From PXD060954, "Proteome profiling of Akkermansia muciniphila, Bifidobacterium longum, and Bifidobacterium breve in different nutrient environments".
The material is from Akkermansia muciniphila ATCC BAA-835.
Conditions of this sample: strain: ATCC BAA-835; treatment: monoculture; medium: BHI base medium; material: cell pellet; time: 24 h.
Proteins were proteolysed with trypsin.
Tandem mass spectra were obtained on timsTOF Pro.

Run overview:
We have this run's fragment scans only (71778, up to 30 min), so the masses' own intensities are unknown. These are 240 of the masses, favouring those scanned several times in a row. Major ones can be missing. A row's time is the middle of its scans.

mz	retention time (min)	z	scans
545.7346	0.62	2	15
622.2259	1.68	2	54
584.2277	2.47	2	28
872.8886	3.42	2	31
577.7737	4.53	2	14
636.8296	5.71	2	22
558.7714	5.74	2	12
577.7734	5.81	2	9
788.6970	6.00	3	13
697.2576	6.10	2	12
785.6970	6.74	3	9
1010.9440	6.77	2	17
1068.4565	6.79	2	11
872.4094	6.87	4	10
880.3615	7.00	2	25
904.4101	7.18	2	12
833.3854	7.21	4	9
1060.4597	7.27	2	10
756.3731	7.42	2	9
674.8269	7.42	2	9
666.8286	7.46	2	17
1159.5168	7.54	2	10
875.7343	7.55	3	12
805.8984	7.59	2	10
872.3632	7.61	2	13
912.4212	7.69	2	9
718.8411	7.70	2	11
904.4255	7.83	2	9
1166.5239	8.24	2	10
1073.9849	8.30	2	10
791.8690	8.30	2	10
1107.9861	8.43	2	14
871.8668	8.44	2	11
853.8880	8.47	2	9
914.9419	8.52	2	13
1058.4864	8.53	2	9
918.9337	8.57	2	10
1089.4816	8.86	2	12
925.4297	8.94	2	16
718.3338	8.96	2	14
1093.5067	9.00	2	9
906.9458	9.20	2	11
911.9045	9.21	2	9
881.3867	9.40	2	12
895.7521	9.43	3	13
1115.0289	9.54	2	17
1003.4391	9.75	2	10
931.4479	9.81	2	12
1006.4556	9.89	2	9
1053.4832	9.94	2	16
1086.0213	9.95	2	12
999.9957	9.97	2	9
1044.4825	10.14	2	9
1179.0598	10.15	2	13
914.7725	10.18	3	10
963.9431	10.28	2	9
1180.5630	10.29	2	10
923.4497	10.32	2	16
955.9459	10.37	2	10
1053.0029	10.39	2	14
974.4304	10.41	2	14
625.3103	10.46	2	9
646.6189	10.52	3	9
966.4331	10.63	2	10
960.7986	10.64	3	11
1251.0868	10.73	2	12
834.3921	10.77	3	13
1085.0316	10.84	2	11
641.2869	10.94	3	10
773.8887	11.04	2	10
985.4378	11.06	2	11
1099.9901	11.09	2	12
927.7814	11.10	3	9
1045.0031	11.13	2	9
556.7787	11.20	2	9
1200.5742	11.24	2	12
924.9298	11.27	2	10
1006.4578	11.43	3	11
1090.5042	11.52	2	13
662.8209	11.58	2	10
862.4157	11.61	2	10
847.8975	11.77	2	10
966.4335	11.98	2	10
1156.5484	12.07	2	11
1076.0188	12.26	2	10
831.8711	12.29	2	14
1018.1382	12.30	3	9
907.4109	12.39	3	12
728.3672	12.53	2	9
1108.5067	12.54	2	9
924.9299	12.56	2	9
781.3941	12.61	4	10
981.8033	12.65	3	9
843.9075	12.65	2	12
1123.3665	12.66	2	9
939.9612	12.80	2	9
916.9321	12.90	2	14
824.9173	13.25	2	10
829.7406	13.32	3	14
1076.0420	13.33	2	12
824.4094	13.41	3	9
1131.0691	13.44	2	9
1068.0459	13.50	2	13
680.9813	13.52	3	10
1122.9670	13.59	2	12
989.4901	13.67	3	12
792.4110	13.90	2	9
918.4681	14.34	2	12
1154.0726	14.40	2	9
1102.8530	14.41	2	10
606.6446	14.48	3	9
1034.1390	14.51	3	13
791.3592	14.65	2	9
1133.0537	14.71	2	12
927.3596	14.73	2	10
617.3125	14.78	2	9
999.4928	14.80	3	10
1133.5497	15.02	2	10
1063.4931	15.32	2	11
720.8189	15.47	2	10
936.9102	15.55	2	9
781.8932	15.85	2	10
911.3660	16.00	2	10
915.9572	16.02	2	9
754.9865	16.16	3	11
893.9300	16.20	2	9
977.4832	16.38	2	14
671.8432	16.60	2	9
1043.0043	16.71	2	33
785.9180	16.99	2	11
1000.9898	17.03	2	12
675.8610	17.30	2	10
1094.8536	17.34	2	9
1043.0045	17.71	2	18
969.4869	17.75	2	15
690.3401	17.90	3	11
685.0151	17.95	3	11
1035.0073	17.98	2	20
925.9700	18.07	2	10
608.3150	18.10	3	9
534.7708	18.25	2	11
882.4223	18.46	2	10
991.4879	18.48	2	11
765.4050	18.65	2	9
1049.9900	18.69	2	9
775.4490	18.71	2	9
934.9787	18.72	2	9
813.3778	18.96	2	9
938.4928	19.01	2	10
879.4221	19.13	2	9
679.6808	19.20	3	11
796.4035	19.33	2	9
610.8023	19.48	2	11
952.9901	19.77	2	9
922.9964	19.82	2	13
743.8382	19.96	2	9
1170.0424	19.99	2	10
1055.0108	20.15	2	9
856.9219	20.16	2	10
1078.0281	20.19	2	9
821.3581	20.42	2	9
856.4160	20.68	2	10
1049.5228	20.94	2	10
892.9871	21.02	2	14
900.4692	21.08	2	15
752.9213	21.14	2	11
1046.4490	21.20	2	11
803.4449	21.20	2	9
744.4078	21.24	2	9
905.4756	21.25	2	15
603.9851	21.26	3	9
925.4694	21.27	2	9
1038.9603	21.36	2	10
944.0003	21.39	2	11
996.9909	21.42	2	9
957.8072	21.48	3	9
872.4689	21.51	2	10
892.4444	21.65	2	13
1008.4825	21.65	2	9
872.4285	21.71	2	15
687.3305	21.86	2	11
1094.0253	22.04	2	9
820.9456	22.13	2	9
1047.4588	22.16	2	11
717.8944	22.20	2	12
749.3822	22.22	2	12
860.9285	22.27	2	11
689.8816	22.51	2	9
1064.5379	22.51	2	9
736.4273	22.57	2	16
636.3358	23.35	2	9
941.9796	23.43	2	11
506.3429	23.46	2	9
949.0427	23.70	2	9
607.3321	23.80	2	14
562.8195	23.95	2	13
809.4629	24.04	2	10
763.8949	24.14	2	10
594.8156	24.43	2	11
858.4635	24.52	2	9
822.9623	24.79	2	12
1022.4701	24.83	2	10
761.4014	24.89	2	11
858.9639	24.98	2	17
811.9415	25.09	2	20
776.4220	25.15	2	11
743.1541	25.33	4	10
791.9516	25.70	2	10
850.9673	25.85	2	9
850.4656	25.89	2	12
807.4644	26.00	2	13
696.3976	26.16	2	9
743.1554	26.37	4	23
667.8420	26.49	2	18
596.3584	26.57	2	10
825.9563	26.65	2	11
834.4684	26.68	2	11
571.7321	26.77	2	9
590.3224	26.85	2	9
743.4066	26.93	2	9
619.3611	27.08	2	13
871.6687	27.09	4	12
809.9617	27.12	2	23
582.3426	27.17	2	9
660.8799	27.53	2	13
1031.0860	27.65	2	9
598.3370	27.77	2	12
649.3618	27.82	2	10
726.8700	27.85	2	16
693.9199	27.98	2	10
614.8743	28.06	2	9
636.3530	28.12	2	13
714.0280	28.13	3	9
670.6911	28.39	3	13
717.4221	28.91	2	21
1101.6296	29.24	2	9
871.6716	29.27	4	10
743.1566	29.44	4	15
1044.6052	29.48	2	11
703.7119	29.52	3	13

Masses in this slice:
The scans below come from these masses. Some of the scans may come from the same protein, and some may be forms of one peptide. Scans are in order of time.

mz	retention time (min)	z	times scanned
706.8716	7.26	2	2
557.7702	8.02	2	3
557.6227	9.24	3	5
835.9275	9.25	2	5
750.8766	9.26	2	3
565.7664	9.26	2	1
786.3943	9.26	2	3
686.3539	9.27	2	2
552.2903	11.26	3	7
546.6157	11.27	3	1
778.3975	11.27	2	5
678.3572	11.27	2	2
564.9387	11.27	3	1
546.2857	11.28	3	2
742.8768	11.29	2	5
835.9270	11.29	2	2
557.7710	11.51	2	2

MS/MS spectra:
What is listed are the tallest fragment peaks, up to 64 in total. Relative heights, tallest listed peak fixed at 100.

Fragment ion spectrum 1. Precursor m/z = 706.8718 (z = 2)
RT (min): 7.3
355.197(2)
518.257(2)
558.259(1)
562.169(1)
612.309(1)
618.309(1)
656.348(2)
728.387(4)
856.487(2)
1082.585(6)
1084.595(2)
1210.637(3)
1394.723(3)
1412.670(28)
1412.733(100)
Top candidate: not identified

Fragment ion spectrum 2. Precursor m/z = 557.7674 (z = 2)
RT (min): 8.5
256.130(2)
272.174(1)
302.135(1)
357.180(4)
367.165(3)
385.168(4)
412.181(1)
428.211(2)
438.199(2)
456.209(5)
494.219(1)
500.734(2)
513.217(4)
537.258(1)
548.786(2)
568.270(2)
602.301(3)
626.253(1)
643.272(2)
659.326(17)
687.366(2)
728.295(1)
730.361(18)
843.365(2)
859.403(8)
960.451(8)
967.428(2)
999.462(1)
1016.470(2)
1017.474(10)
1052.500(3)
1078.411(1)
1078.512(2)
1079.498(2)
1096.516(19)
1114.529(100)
Top candidate: PGTEAGMQAPR
How sure: firm, 99%
Peak annotations: y2+ (272.17) | y5+ (602.30) | y6+ (659.33) | y7+ (730.36) | y8+ (859.40) | y9+ (960.45) | y10+ (1017.47) | b3+ (256.13) | b4+ (385.17) | b5+ (456.21) | b9+ (843.37) | y7-NH3++ (357.18) | y10-H2O+ (999.46) | y10-NH3++ (500.73) | b4-H2O+ (367.17) | b5-H2O+ (438.20) | b7-H2O+ (626.25) | a5+ (428.21) | p+ (1114.53) | int TEA (302.14)

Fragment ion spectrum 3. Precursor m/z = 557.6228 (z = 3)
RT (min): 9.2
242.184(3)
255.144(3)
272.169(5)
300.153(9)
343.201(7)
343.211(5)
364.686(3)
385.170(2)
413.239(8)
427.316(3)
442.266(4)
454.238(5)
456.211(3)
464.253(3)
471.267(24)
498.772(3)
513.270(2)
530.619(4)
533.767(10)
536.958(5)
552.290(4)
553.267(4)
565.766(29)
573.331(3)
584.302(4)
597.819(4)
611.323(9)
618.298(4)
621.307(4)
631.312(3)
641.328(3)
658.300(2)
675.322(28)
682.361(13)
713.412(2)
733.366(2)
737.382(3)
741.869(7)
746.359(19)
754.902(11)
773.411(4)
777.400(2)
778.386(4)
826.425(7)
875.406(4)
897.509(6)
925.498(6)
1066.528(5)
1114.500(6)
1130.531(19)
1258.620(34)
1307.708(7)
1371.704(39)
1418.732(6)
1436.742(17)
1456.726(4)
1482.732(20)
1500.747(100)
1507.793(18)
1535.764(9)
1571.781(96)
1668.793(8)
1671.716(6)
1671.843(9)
Top candidate: VAELKPGTEAGM(+15.99)QAPR
How sure: firm, 99%
Peak annotations: y2+ (272.17) | y3+ (343.21) | y4+ (471.27) | y5+ (618.30) | y6+ (675.32) | y7+ (746.36) | y8+ (875.41) | y11+ (1130.53) | y11++ (565.77) | y12+ (1258.62) | y13+ (1371.70) | y14+ (1500.75) | y15+ (1571.78) | b3+ (300.15) | b4+ (413.24) | b9+ (925.50) | b10++ (498.77) | y2-NH3+ (255.14) | y4-NH3+ (454.24) | y6-CH4SO+ (611.32) | y6-NH3+ (658.30) | y7-CH4SO+ (682.36) | y11-CH4SO+ (1066.53) | y11-CH4SO++ (533.77) | y12-NH3++ (621.31) | y13-CH4SO+ (1307.71) | y14-CH4SO+ (1436.74) | y14-H2O+ (1482.73) | y14-H2O++ (741.87) | y15-CH4SO+ (1507.79) | a9+ (897.51) | int PGTE (385.17) | int AELK (442.27) | int PGTEA (456.21)

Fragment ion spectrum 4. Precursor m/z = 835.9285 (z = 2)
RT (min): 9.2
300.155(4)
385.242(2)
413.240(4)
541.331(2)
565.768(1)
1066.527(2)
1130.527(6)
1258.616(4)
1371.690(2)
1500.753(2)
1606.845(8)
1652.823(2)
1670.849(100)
Same neutral mass as scan 3, in a different charge state and at about the same time. The peaks in common include that scan's b3+, b4+, y11+, y11++, y12+, y13+ and y14+.
Top candidate: VAELKPGTEAGM(+15.99)QAPR
How sure: good, 90%
Peak annotations: y11+ (1130.53) | y11++ (565.77) | y12+ (1258.62) | y13+ (1371.69) | y14+ (1500.75) | b3+ (300.16) | b4+ (413.24) | b5+ (541.33) | y11-CH4SO+ (1066.53) | a4+ (385.24) | p+ (1670.85)

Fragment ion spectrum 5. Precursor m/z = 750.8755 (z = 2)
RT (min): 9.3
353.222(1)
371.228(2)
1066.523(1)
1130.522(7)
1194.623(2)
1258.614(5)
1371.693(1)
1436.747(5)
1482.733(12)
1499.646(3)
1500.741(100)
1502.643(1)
Top candidate: ELKPGTEAGM(+15.99)QAPR
How sure: tentative, 40%
Other possibilities: ELKP(+15.99)GTEAGMQAPR (speculative, 20%); anything else (tentative, 40%)
Too few site-determining ions to place the modification firmly.
Peak annotations, taking the likeliest candidate: y11+ (1130.52) | y12+ (1258.61) | y13+ (1371.69) | b3+ (371.23) | y11-CH4SO+ (1066.52) | y12-CH4SO+ (1194.62) | b3-H2O+ (353.22) | p+ (1500.74)

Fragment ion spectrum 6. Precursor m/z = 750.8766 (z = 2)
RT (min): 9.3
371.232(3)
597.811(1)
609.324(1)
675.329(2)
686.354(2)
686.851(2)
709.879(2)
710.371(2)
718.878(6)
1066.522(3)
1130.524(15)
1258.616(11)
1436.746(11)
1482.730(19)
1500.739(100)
Against scan 4, this peptide measures about 170.10 Da lighter. Shared peaks include scan 4's y11+ and y12+. Shifted by that mass: scan 4's b5+ to 371.23 (b3+ here).
Top candidate: ELKPGTEAGM(+15.99)QAPR
How sure: good, 85%
Other possibilities: anything else (speculative, 15%)
Peak annotations: y6+ (675.33) | y11+ (1130.52) | y12+ (1258.62) | y13++ (686.35) | b3+ (371.23) | y11-CH4SO+ (1066.52) | b6-NH3+ (609.32) | p-CH4SO++ (718.88) | p+ (1500.74) | y13++ 13C (686.85)

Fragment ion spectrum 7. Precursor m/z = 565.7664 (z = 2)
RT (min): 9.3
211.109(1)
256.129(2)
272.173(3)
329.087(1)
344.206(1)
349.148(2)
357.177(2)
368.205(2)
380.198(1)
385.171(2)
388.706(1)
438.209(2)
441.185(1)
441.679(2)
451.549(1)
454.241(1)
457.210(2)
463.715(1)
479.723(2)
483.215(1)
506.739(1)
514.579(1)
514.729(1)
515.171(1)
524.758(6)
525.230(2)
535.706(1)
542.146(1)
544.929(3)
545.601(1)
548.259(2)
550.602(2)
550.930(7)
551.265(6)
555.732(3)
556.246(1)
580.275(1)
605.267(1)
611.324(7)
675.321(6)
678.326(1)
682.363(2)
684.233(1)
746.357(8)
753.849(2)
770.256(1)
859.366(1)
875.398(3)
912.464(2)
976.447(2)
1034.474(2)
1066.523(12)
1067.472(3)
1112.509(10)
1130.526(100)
Against scan 2, the neutral mass is about 16.00 Da heavier. Recurring here: scan 2's b3+, b4+ and y2+. Shifted by that mass: scan 2's b9+ to 859.37, y6+ to 675.32, y7+ to 746.36, y8+ to 875.40, y9+ to 976.45.
Top candidate: PGTEAGM(+15.99)QAPR
How sure: fair, 70%
Other possibilities: anything else (speculative, 30%)
Peak annotations: y2+ (272.17) | y6+ (675.32) | y7+ (746.36) | y8+ (875.40) | y8++ (438.21) | y9+ (976.45) | b3+ (256.13) | b4+ (385.17) | b9+ (859.37) | y4-NH3+ (454.24) | y6-CH4SO+ (611.32) | y7-CH4SO+ (682.36) | y9-H2O++ (479.72) | a4+ (357.18) | p+ (1130.53)

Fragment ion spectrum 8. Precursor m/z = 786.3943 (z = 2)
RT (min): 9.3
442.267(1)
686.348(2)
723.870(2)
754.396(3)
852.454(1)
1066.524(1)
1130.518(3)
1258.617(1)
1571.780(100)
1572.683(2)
Top candidate: AELKPGTEAGM(+15.99)QAPR
How sure: speculative, 35%
Other possibilities: AELKP(+15.99)GTEAGMQAPR (speculative, 20%); anything else (tentative, 45%)
Too few site-determining ions to place the modification firmly.
Peak annotations, taking the likeliest candidate: y11+ (1130.52) | y12+ (1258.62) | y13++ (686.35) | b4+ (442.27) | y11-CH4SO+ (1066.52) | p-CH4SO++ (754.40) | p+ (1571.78)

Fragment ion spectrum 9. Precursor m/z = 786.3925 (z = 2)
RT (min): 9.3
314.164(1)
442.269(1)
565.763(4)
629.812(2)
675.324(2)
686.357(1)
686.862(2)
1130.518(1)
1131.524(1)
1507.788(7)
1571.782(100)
Compared with scan 6, this peptide measures about 71.03 Da heavier. Recurring here: that scan's y6+, y11+ and y13++. Shifted by that mass: that scan's b3+ to 442.27 (b4+ here).
Top candidate: AELKPGTEAGM(+15.99)QAPR
How sure: good, 85%
Other possibilities: anything else (speculative, 15%)
Peak annotations: y6+ (675.32) | y11+ (1130.52) | y11++ (565.76) | y12++ (629.81) | y13++ (686.36) | b4+ (442.27) | p+ (1571.78) | y13++ 13C (686.86) | y11+ 13C (1131.52)

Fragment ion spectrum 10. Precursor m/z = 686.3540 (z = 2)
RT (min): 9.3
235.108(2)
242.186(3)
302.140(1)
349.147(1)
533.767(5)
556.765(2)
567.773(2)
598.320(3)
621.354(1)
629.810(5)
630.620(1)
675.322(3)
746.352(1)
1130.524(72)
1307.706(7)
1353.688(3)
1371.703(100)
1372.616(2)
Against scan 6, the neutral mass is about 129.05 Da lighter. Shared peaks include scan 6's y6+ and y11+. Moved by the same mass: that scan's b3+ to 242.19 (b2+ here).
Top candidate: LKPGTEAGM(+15.99)QAPR
How sure: good, 85%
Other possibilities: anything else (speculative, 15%)
Peak annotations: y6+ (675.32) | y7+ (746.35) | y11+ (1130.52) | y12++ (629.81) | b2+ (242.19) | y11-H2O++ (556.77) | p+ (1371.70)

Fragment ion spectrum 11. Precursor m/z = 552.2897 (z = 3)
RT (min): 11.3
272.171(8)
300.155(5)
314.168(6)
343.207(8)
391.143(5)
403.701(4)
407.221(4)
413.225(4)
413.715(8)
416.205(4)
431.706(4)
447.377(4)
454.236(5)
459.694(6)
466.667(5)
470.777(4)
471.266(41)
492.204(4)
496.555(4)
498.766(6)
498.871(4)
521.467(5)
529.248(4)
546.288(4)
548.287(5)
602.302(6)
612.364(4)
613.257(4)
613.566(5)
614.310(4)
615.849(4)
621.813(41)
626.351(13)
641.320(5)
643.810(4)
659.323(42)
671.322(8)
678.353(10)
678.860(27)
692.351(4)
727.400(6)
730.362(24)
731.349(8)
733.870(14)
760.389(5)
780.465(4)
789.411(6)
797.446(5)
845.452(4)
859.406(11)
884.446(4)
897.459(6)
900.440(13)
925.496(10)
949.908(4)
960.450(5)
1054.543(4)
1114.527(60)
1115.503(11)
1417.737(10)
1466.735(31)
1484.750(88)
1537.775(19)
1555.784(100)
Relative to scan 4, the neutral mass is about 16.00 Da lighter. Shared peaks include that scan's b3+. Moved by the same mass: scan 4's y11+ to 1114.53, y14+ to 1484.75.
Top candidate: VAELKPGTEAGMQAPR
How sure: firm, 99%
Peak annotations: y2+ (272.17) | y3+ (343.21) | y4+ (471.27) | y5+ (602.30) | y6+ (659.32) | y7+ (730.36) | y8+ (859.41) | y9+ (960.45) | y11+ (1114.53) | y12++ (621.81) | y13++ (678.35) | y14+ (1484.75) | y15+ (1555.78) | b3+ (300.16) | b9+ (925.50) | b10++ (498.77) | b14++ (692.35) | y4-NH3+ (454.24) | y14-H2O+ (1466.74) | y14-H2O++ (733.87) | y15-H2O+ (1537.78) | p-H2O+++ (546.29) | int AEL (314.17)

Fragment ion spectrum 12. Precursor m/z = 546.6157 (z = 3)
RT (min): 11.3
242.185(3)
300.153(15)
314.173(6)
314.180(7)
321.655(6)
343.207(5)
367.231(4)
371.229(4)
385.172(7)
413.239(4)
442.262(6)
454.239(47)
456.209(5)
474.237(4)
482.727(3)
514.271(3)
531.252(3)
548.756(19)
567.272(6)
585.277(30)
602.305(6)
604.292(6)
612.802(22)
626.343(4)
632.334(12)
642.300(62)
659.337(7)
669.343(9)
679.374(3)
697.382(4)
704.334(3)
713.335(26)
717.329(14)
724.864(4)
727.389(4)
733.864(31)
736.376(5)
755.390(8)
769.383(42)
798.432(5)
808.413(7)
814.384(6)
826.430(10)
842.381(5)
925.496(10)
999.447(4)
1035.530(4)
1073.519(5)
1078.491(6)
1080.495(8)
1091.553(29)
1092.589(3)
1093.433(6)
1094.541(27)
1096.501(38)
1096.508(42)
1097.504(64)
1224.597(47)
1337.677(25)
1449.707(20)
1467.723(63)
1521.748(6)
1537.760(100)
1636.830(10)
Top candidate: no reliable match

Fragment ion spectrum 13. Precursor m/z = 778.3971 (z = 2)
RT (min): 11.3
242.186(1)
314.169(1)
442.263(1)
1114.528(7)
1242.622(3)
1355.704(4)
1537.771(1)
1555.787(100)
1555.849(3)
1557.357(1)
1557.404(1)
Top candidate: AELKPGTEAGMQAPR
How sure: tentative, 60%
Other possibilities: anything else (tentative, 40%)
Peak annotations: y11+ (1114.53) | y12+ (1242.62) | y13+ (1355.70) | b3+ (314.17) | b4+ (442.26) | p+ (1555.79)

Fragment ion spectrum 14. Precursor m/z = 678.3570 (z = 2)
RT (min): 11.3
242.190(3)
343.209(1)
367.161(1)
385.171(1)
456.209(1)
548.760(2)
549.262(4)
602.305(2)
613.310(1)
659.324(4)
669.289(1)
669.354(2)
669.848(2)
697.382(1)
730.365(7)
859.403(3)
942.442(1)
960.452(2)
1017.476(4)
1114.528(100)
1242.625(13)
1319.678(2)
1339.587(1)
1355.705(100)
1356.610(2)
Against scan 10, the neutral mass is about 15.99 Da lighter. The peaks in common include that scan's b2+. Shifted by that mass: that scan's y6+ to 659.32, y7+ to 730.37, y11+ to 1114.53.
Top candidate: LKPGTEAGMQAPR
How sure: firm, 99%
Peak annotations: y3+ (343.21) | y5+ (602.31) | y6+ (659.32) | y7+ (730.37) | y8+ (859.40) | y9+ (960.45) | y10+ (1017.48) | y11+ (1114.53) | y12+ (1242.63) | b2+ (242.19) | b7+ (697.38) | y9-H2O+ (942.44) | y11-H2O++ (548.76) | y11-NH3++ (549.26) | y12-NH3++ (613.31) | p-H2O++ (669.35) | p-NH3++ (669.85) | p+ (1355.71) | int PGTE (385.17) | int PGTEA (456.21)

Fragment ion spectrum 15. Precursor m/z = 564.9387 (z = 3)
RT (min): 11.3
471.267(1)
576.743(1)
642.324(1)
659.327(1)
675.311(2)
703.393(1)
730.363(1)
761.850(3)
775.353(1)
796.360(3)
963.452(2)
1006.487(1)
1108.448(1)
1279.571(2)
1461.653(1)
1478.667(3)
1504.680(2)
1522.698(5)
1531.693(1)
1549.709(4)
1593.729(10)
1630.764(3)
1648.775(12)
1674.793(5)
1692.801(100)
Top candidate: VAELKPGTEAGMQAPR + a calcium ion in place of two protons (+37.947 Da) (site open)
How sure: tentative, 40%
Other possibilities: anything else (tentative, 60%)
Peak annotations: y4+ (471.27) | y6+ (659.33) | y7+ (730.36) | y11++ (576.74) | y14+ (1522.70) | y14++ (761.85) | y15+ (1593.73) | b9+ (963.45) | y14-H2O+ (1504.68) | p+ (1692.80)

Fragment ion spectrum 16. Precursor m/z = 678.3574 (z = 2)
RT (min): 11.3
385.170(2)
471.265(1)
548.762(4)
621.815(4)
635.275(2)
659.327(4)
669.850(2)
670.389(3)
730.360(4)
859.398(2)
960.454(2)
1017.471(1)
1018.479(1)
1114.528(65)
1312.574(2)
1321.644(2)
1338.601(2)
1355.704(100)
The same precursor as scan 14 and at about the same time. The peaks in common include scan 14's y6+, y7+, y8+, y9+, y10+ and y11+.
Top candidate: LKPGTEAGMQAPR
How sure: firm, 99%
Peak annotations: y4+ (471.27) | y6+ (659.33) | y7+ (730.36) | y8+ (859.40) | y9+ (960.45) | y10+ (1017.47) | y11+ (1114.53) | y12++ (621.82) | y11-H2O++ (548.76) | p-NH3++ (669.85) | p+ (1355.70) | int PGTE (385.17) | y10+ 13C (1018.48)

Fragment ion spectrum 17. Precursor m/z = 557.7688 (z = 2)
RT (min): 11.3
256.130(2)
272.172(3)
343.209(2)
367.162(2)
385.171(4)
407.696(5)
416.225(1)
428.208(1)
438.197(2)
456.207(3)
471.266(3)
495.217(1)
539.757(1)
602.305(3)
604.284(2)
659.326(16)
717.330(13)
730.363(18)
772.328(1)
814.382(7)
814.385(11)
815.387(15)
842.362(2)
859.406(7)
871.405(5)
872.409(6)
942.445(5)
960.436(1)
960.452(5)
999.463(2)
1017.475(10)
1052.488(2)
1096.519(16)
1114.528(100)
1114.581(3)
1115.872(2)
The same precursor as scan 2, but 3 min later. The peaks in common include that scan's b5+, y2+, y5+, y6+, y7+, y8+, y9+ and y10+.
Top candidate: PGTEAGMQAPR
How sure: firm, 99%
Peak annotations: y2+ (272.17) | y3+ (343.21) | y4+ (471.27) | y5+ (602.31) | y6+ (659.33) | y7+ (730.36) | y8+ (859.41) | y9+ (960.45) | y10+ (1017.48) | b3+ (256.13) | b4+ (385.17) | b5+ (456.21) | b8+ (772.33) | y9-H2O+ (942.45) | y10-H2O+ (999.46) | b4-H2O+ (367.16) | b5-H2O+ (438.20) | b6-H2O+ (495.22) | p+ (1114.53)

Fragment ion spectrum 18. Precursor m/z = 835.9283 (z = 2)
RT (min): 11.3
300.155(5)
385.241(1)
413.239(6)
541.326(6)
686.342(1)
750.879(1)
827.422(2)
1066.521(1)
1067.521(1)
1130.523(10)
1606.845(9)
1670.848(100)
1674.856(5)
Same precursor as scan 4, but 2 min later. The peaks in common include that scan's b3+, b4+ and y11+.
Top candidate: VAELKPGTEAGM(+15.99)QAPR
How sure: good, 90%
Peak annotations: y11+ (1130.52) | y14++ (750.88) | b3+ (300.16) | b4+ (413.24) | y11-CH4SO+ (1066.52) | a4+ (385.24) | p-NH3++ (827.42) | p+ (1670.85) | y11-CH4SO+ 13C (1067.52)

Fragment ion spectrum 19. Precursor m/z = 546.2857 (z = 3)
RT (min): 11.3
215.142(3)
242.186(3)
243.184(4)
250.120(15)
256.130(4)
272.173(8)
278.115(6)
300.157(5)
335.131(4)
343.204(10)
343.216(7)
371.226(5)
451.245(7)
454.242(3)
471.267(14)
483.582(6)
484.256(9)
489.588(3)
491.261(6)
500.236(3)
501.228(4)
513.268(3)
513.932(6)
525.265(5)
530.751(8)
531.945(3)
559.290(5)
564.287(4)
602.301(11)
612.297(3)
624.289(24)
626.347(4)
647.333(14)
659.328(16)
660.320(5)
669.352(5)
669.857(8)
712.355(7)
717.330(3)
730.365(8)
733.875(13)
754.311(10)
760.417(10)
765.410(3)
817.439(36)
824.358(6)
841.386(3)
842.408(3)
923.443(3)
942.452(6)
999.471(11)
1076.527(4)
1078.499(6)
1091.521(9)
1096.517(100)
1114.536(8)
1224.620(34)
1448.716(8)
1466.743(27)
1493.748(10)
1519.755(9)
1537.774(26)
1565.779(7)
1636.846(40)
Against scan 11, the neutral mass is about 18.01 Da lighter. The peaks in common include scan 11's b3+, y2+, y3+, y4+, y5+, y6+ and y7+. Moved by the same mass, divided by the ion's charge: that scan's y9+ to 942.45, y11+ to 1096.52, y13++ to 669.35, y14+ to 1466.74, y15+ to 1537.77.
Top candidate: VAELKPGT(-18.01)EAGMQAPR
How sure: tentative, 50%
Other possibilities: VAELKPGTE(-18.01)AGMQAPR (tentative, 40%)
Too few site-determining ions to place the modification firmly.
Peak annotations, taking the likeliest candidate: y2+ (272.17) | y3+ (343.20) | y4+ (471.27) | y5+ (602.30) | y6+ (659.33) | y7+ (730.37) | y9+ (942.45) | y10+ (999.47) | y10++ (500.24) | y11+ (1096.52) | y12+ (1224.62) | y13++ (669.35) | y14+ (1466.74) | y14++ (733.88) | y14+++ (489.59) | y15+ (1537.77) | b3+ (300.16) | b9++ (454.24) | y8-H2O+ (841.39) | y11-H2O+ (1078.50) | y14-H2O+ (1448.72) | y15-H2O+ (1519.76) | p+ (1636.85) | int LK (242.19) | int ELK (371.23) | y13++ 13C (669.86)

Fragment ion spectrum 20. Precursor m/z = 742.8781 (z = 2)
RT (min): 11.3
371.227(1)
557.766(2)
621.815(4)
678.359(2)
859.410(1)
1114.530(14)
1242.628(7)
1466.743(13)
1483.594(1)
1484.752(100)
Compared with scan 6, this peptide measures about 16.00 Da lighter. Shared peaks include scan 6's b3+. Moved by the same mass, divided by the ion's charge: that scan's y11+ to 1114.53, y12+ to 1242.63, y13++ to 678.36.
Top candidate: ELKPGTEAGMQAPR
How sure: good, 90%
Peak annotations: y8+ (859.41) | y11+ (1114.53) | y11++ (557.77) | y12+ (1242.63) | y12++ (621.82) | y13++ (678.36) | b3+ (371.23) | p+ (1484.75)

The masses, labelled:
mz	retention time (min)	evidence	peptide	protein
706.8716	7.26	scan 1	unknown	-
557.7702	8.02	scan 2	PGTEAGMQAPR	Thioredoxin domain (B2ULU7)
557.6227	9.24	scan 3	VAELKPGTEAGM(+15.99)QAPR	Thioredoxin domain (B2ULU7)
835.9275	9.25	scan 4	VAELKPGTEAGM(+15.99)QAPR	Thioredoxin domain (B2ULU7)
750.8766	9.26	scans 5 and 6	ELKPGTEAGM(+15.99)QAPR	Thioredoxin domain (B2ULU7)
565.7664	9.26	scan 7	PGTEAGM(+15.99)QAPR (uncertain)	Thioredoxin domain (B2ULU7), if the peptide is right
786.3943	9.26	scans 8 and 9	AELKPGTEAGM(+15.99)QAPR	Thioredoxin domain (B2ULU7)
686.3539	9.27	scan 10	LKPGTEAGM(+15.99)QAPR	Thioredoxin domain (B2ULU7)
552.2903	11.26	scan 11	VAELKPGTEAGMQAPR	Thioredoxin domain (B2ULU7)
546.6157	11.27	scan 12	unknown	-
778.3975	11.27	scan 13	AELKPGTEAGMQAPR (uncertain)	Thioredoxin domain (B2ULU7), if the peptide is right
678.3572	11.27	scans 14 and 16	LKPGTEAGMQAPR	Thioredoxin domain (B2ULU7)
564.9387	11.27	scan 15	VAELKPGTEAGMQAPR, carrying a calcium ion in place of two protons (+37.947 Da) at an undetermined site (only a guess)	Thioredoxin domain (B2ULU7), if the peptide is right
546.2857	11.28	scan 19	VAELKPGT(-18.01)EAGMQAPR (site uncertain)	Thioredoxin domain (B2ULU7)
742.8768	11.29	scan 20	ELKPGTEAGMQAPR	Thioredoxin domain (B2ULU7)
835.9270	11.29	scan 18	VAELKPGTEAGM(+15.99)QAPR	Thioredoxin domain (B2ULU7)
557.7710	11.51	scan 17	PGTEAGMQAPR	Thioredoxin domain (B2ULU7)

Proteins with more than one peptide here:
- Scans 2, 3, 4, 6, 9, 10, 11, 14, 16, 17, 18, 19 and 20: 5 peptides of Thioredoxin domain (Amuc_0147, B2ULU7). These scans cover residues 281-296 of its 321 residues. Scans 5, 7, 8, 13 and 15 may belong here too.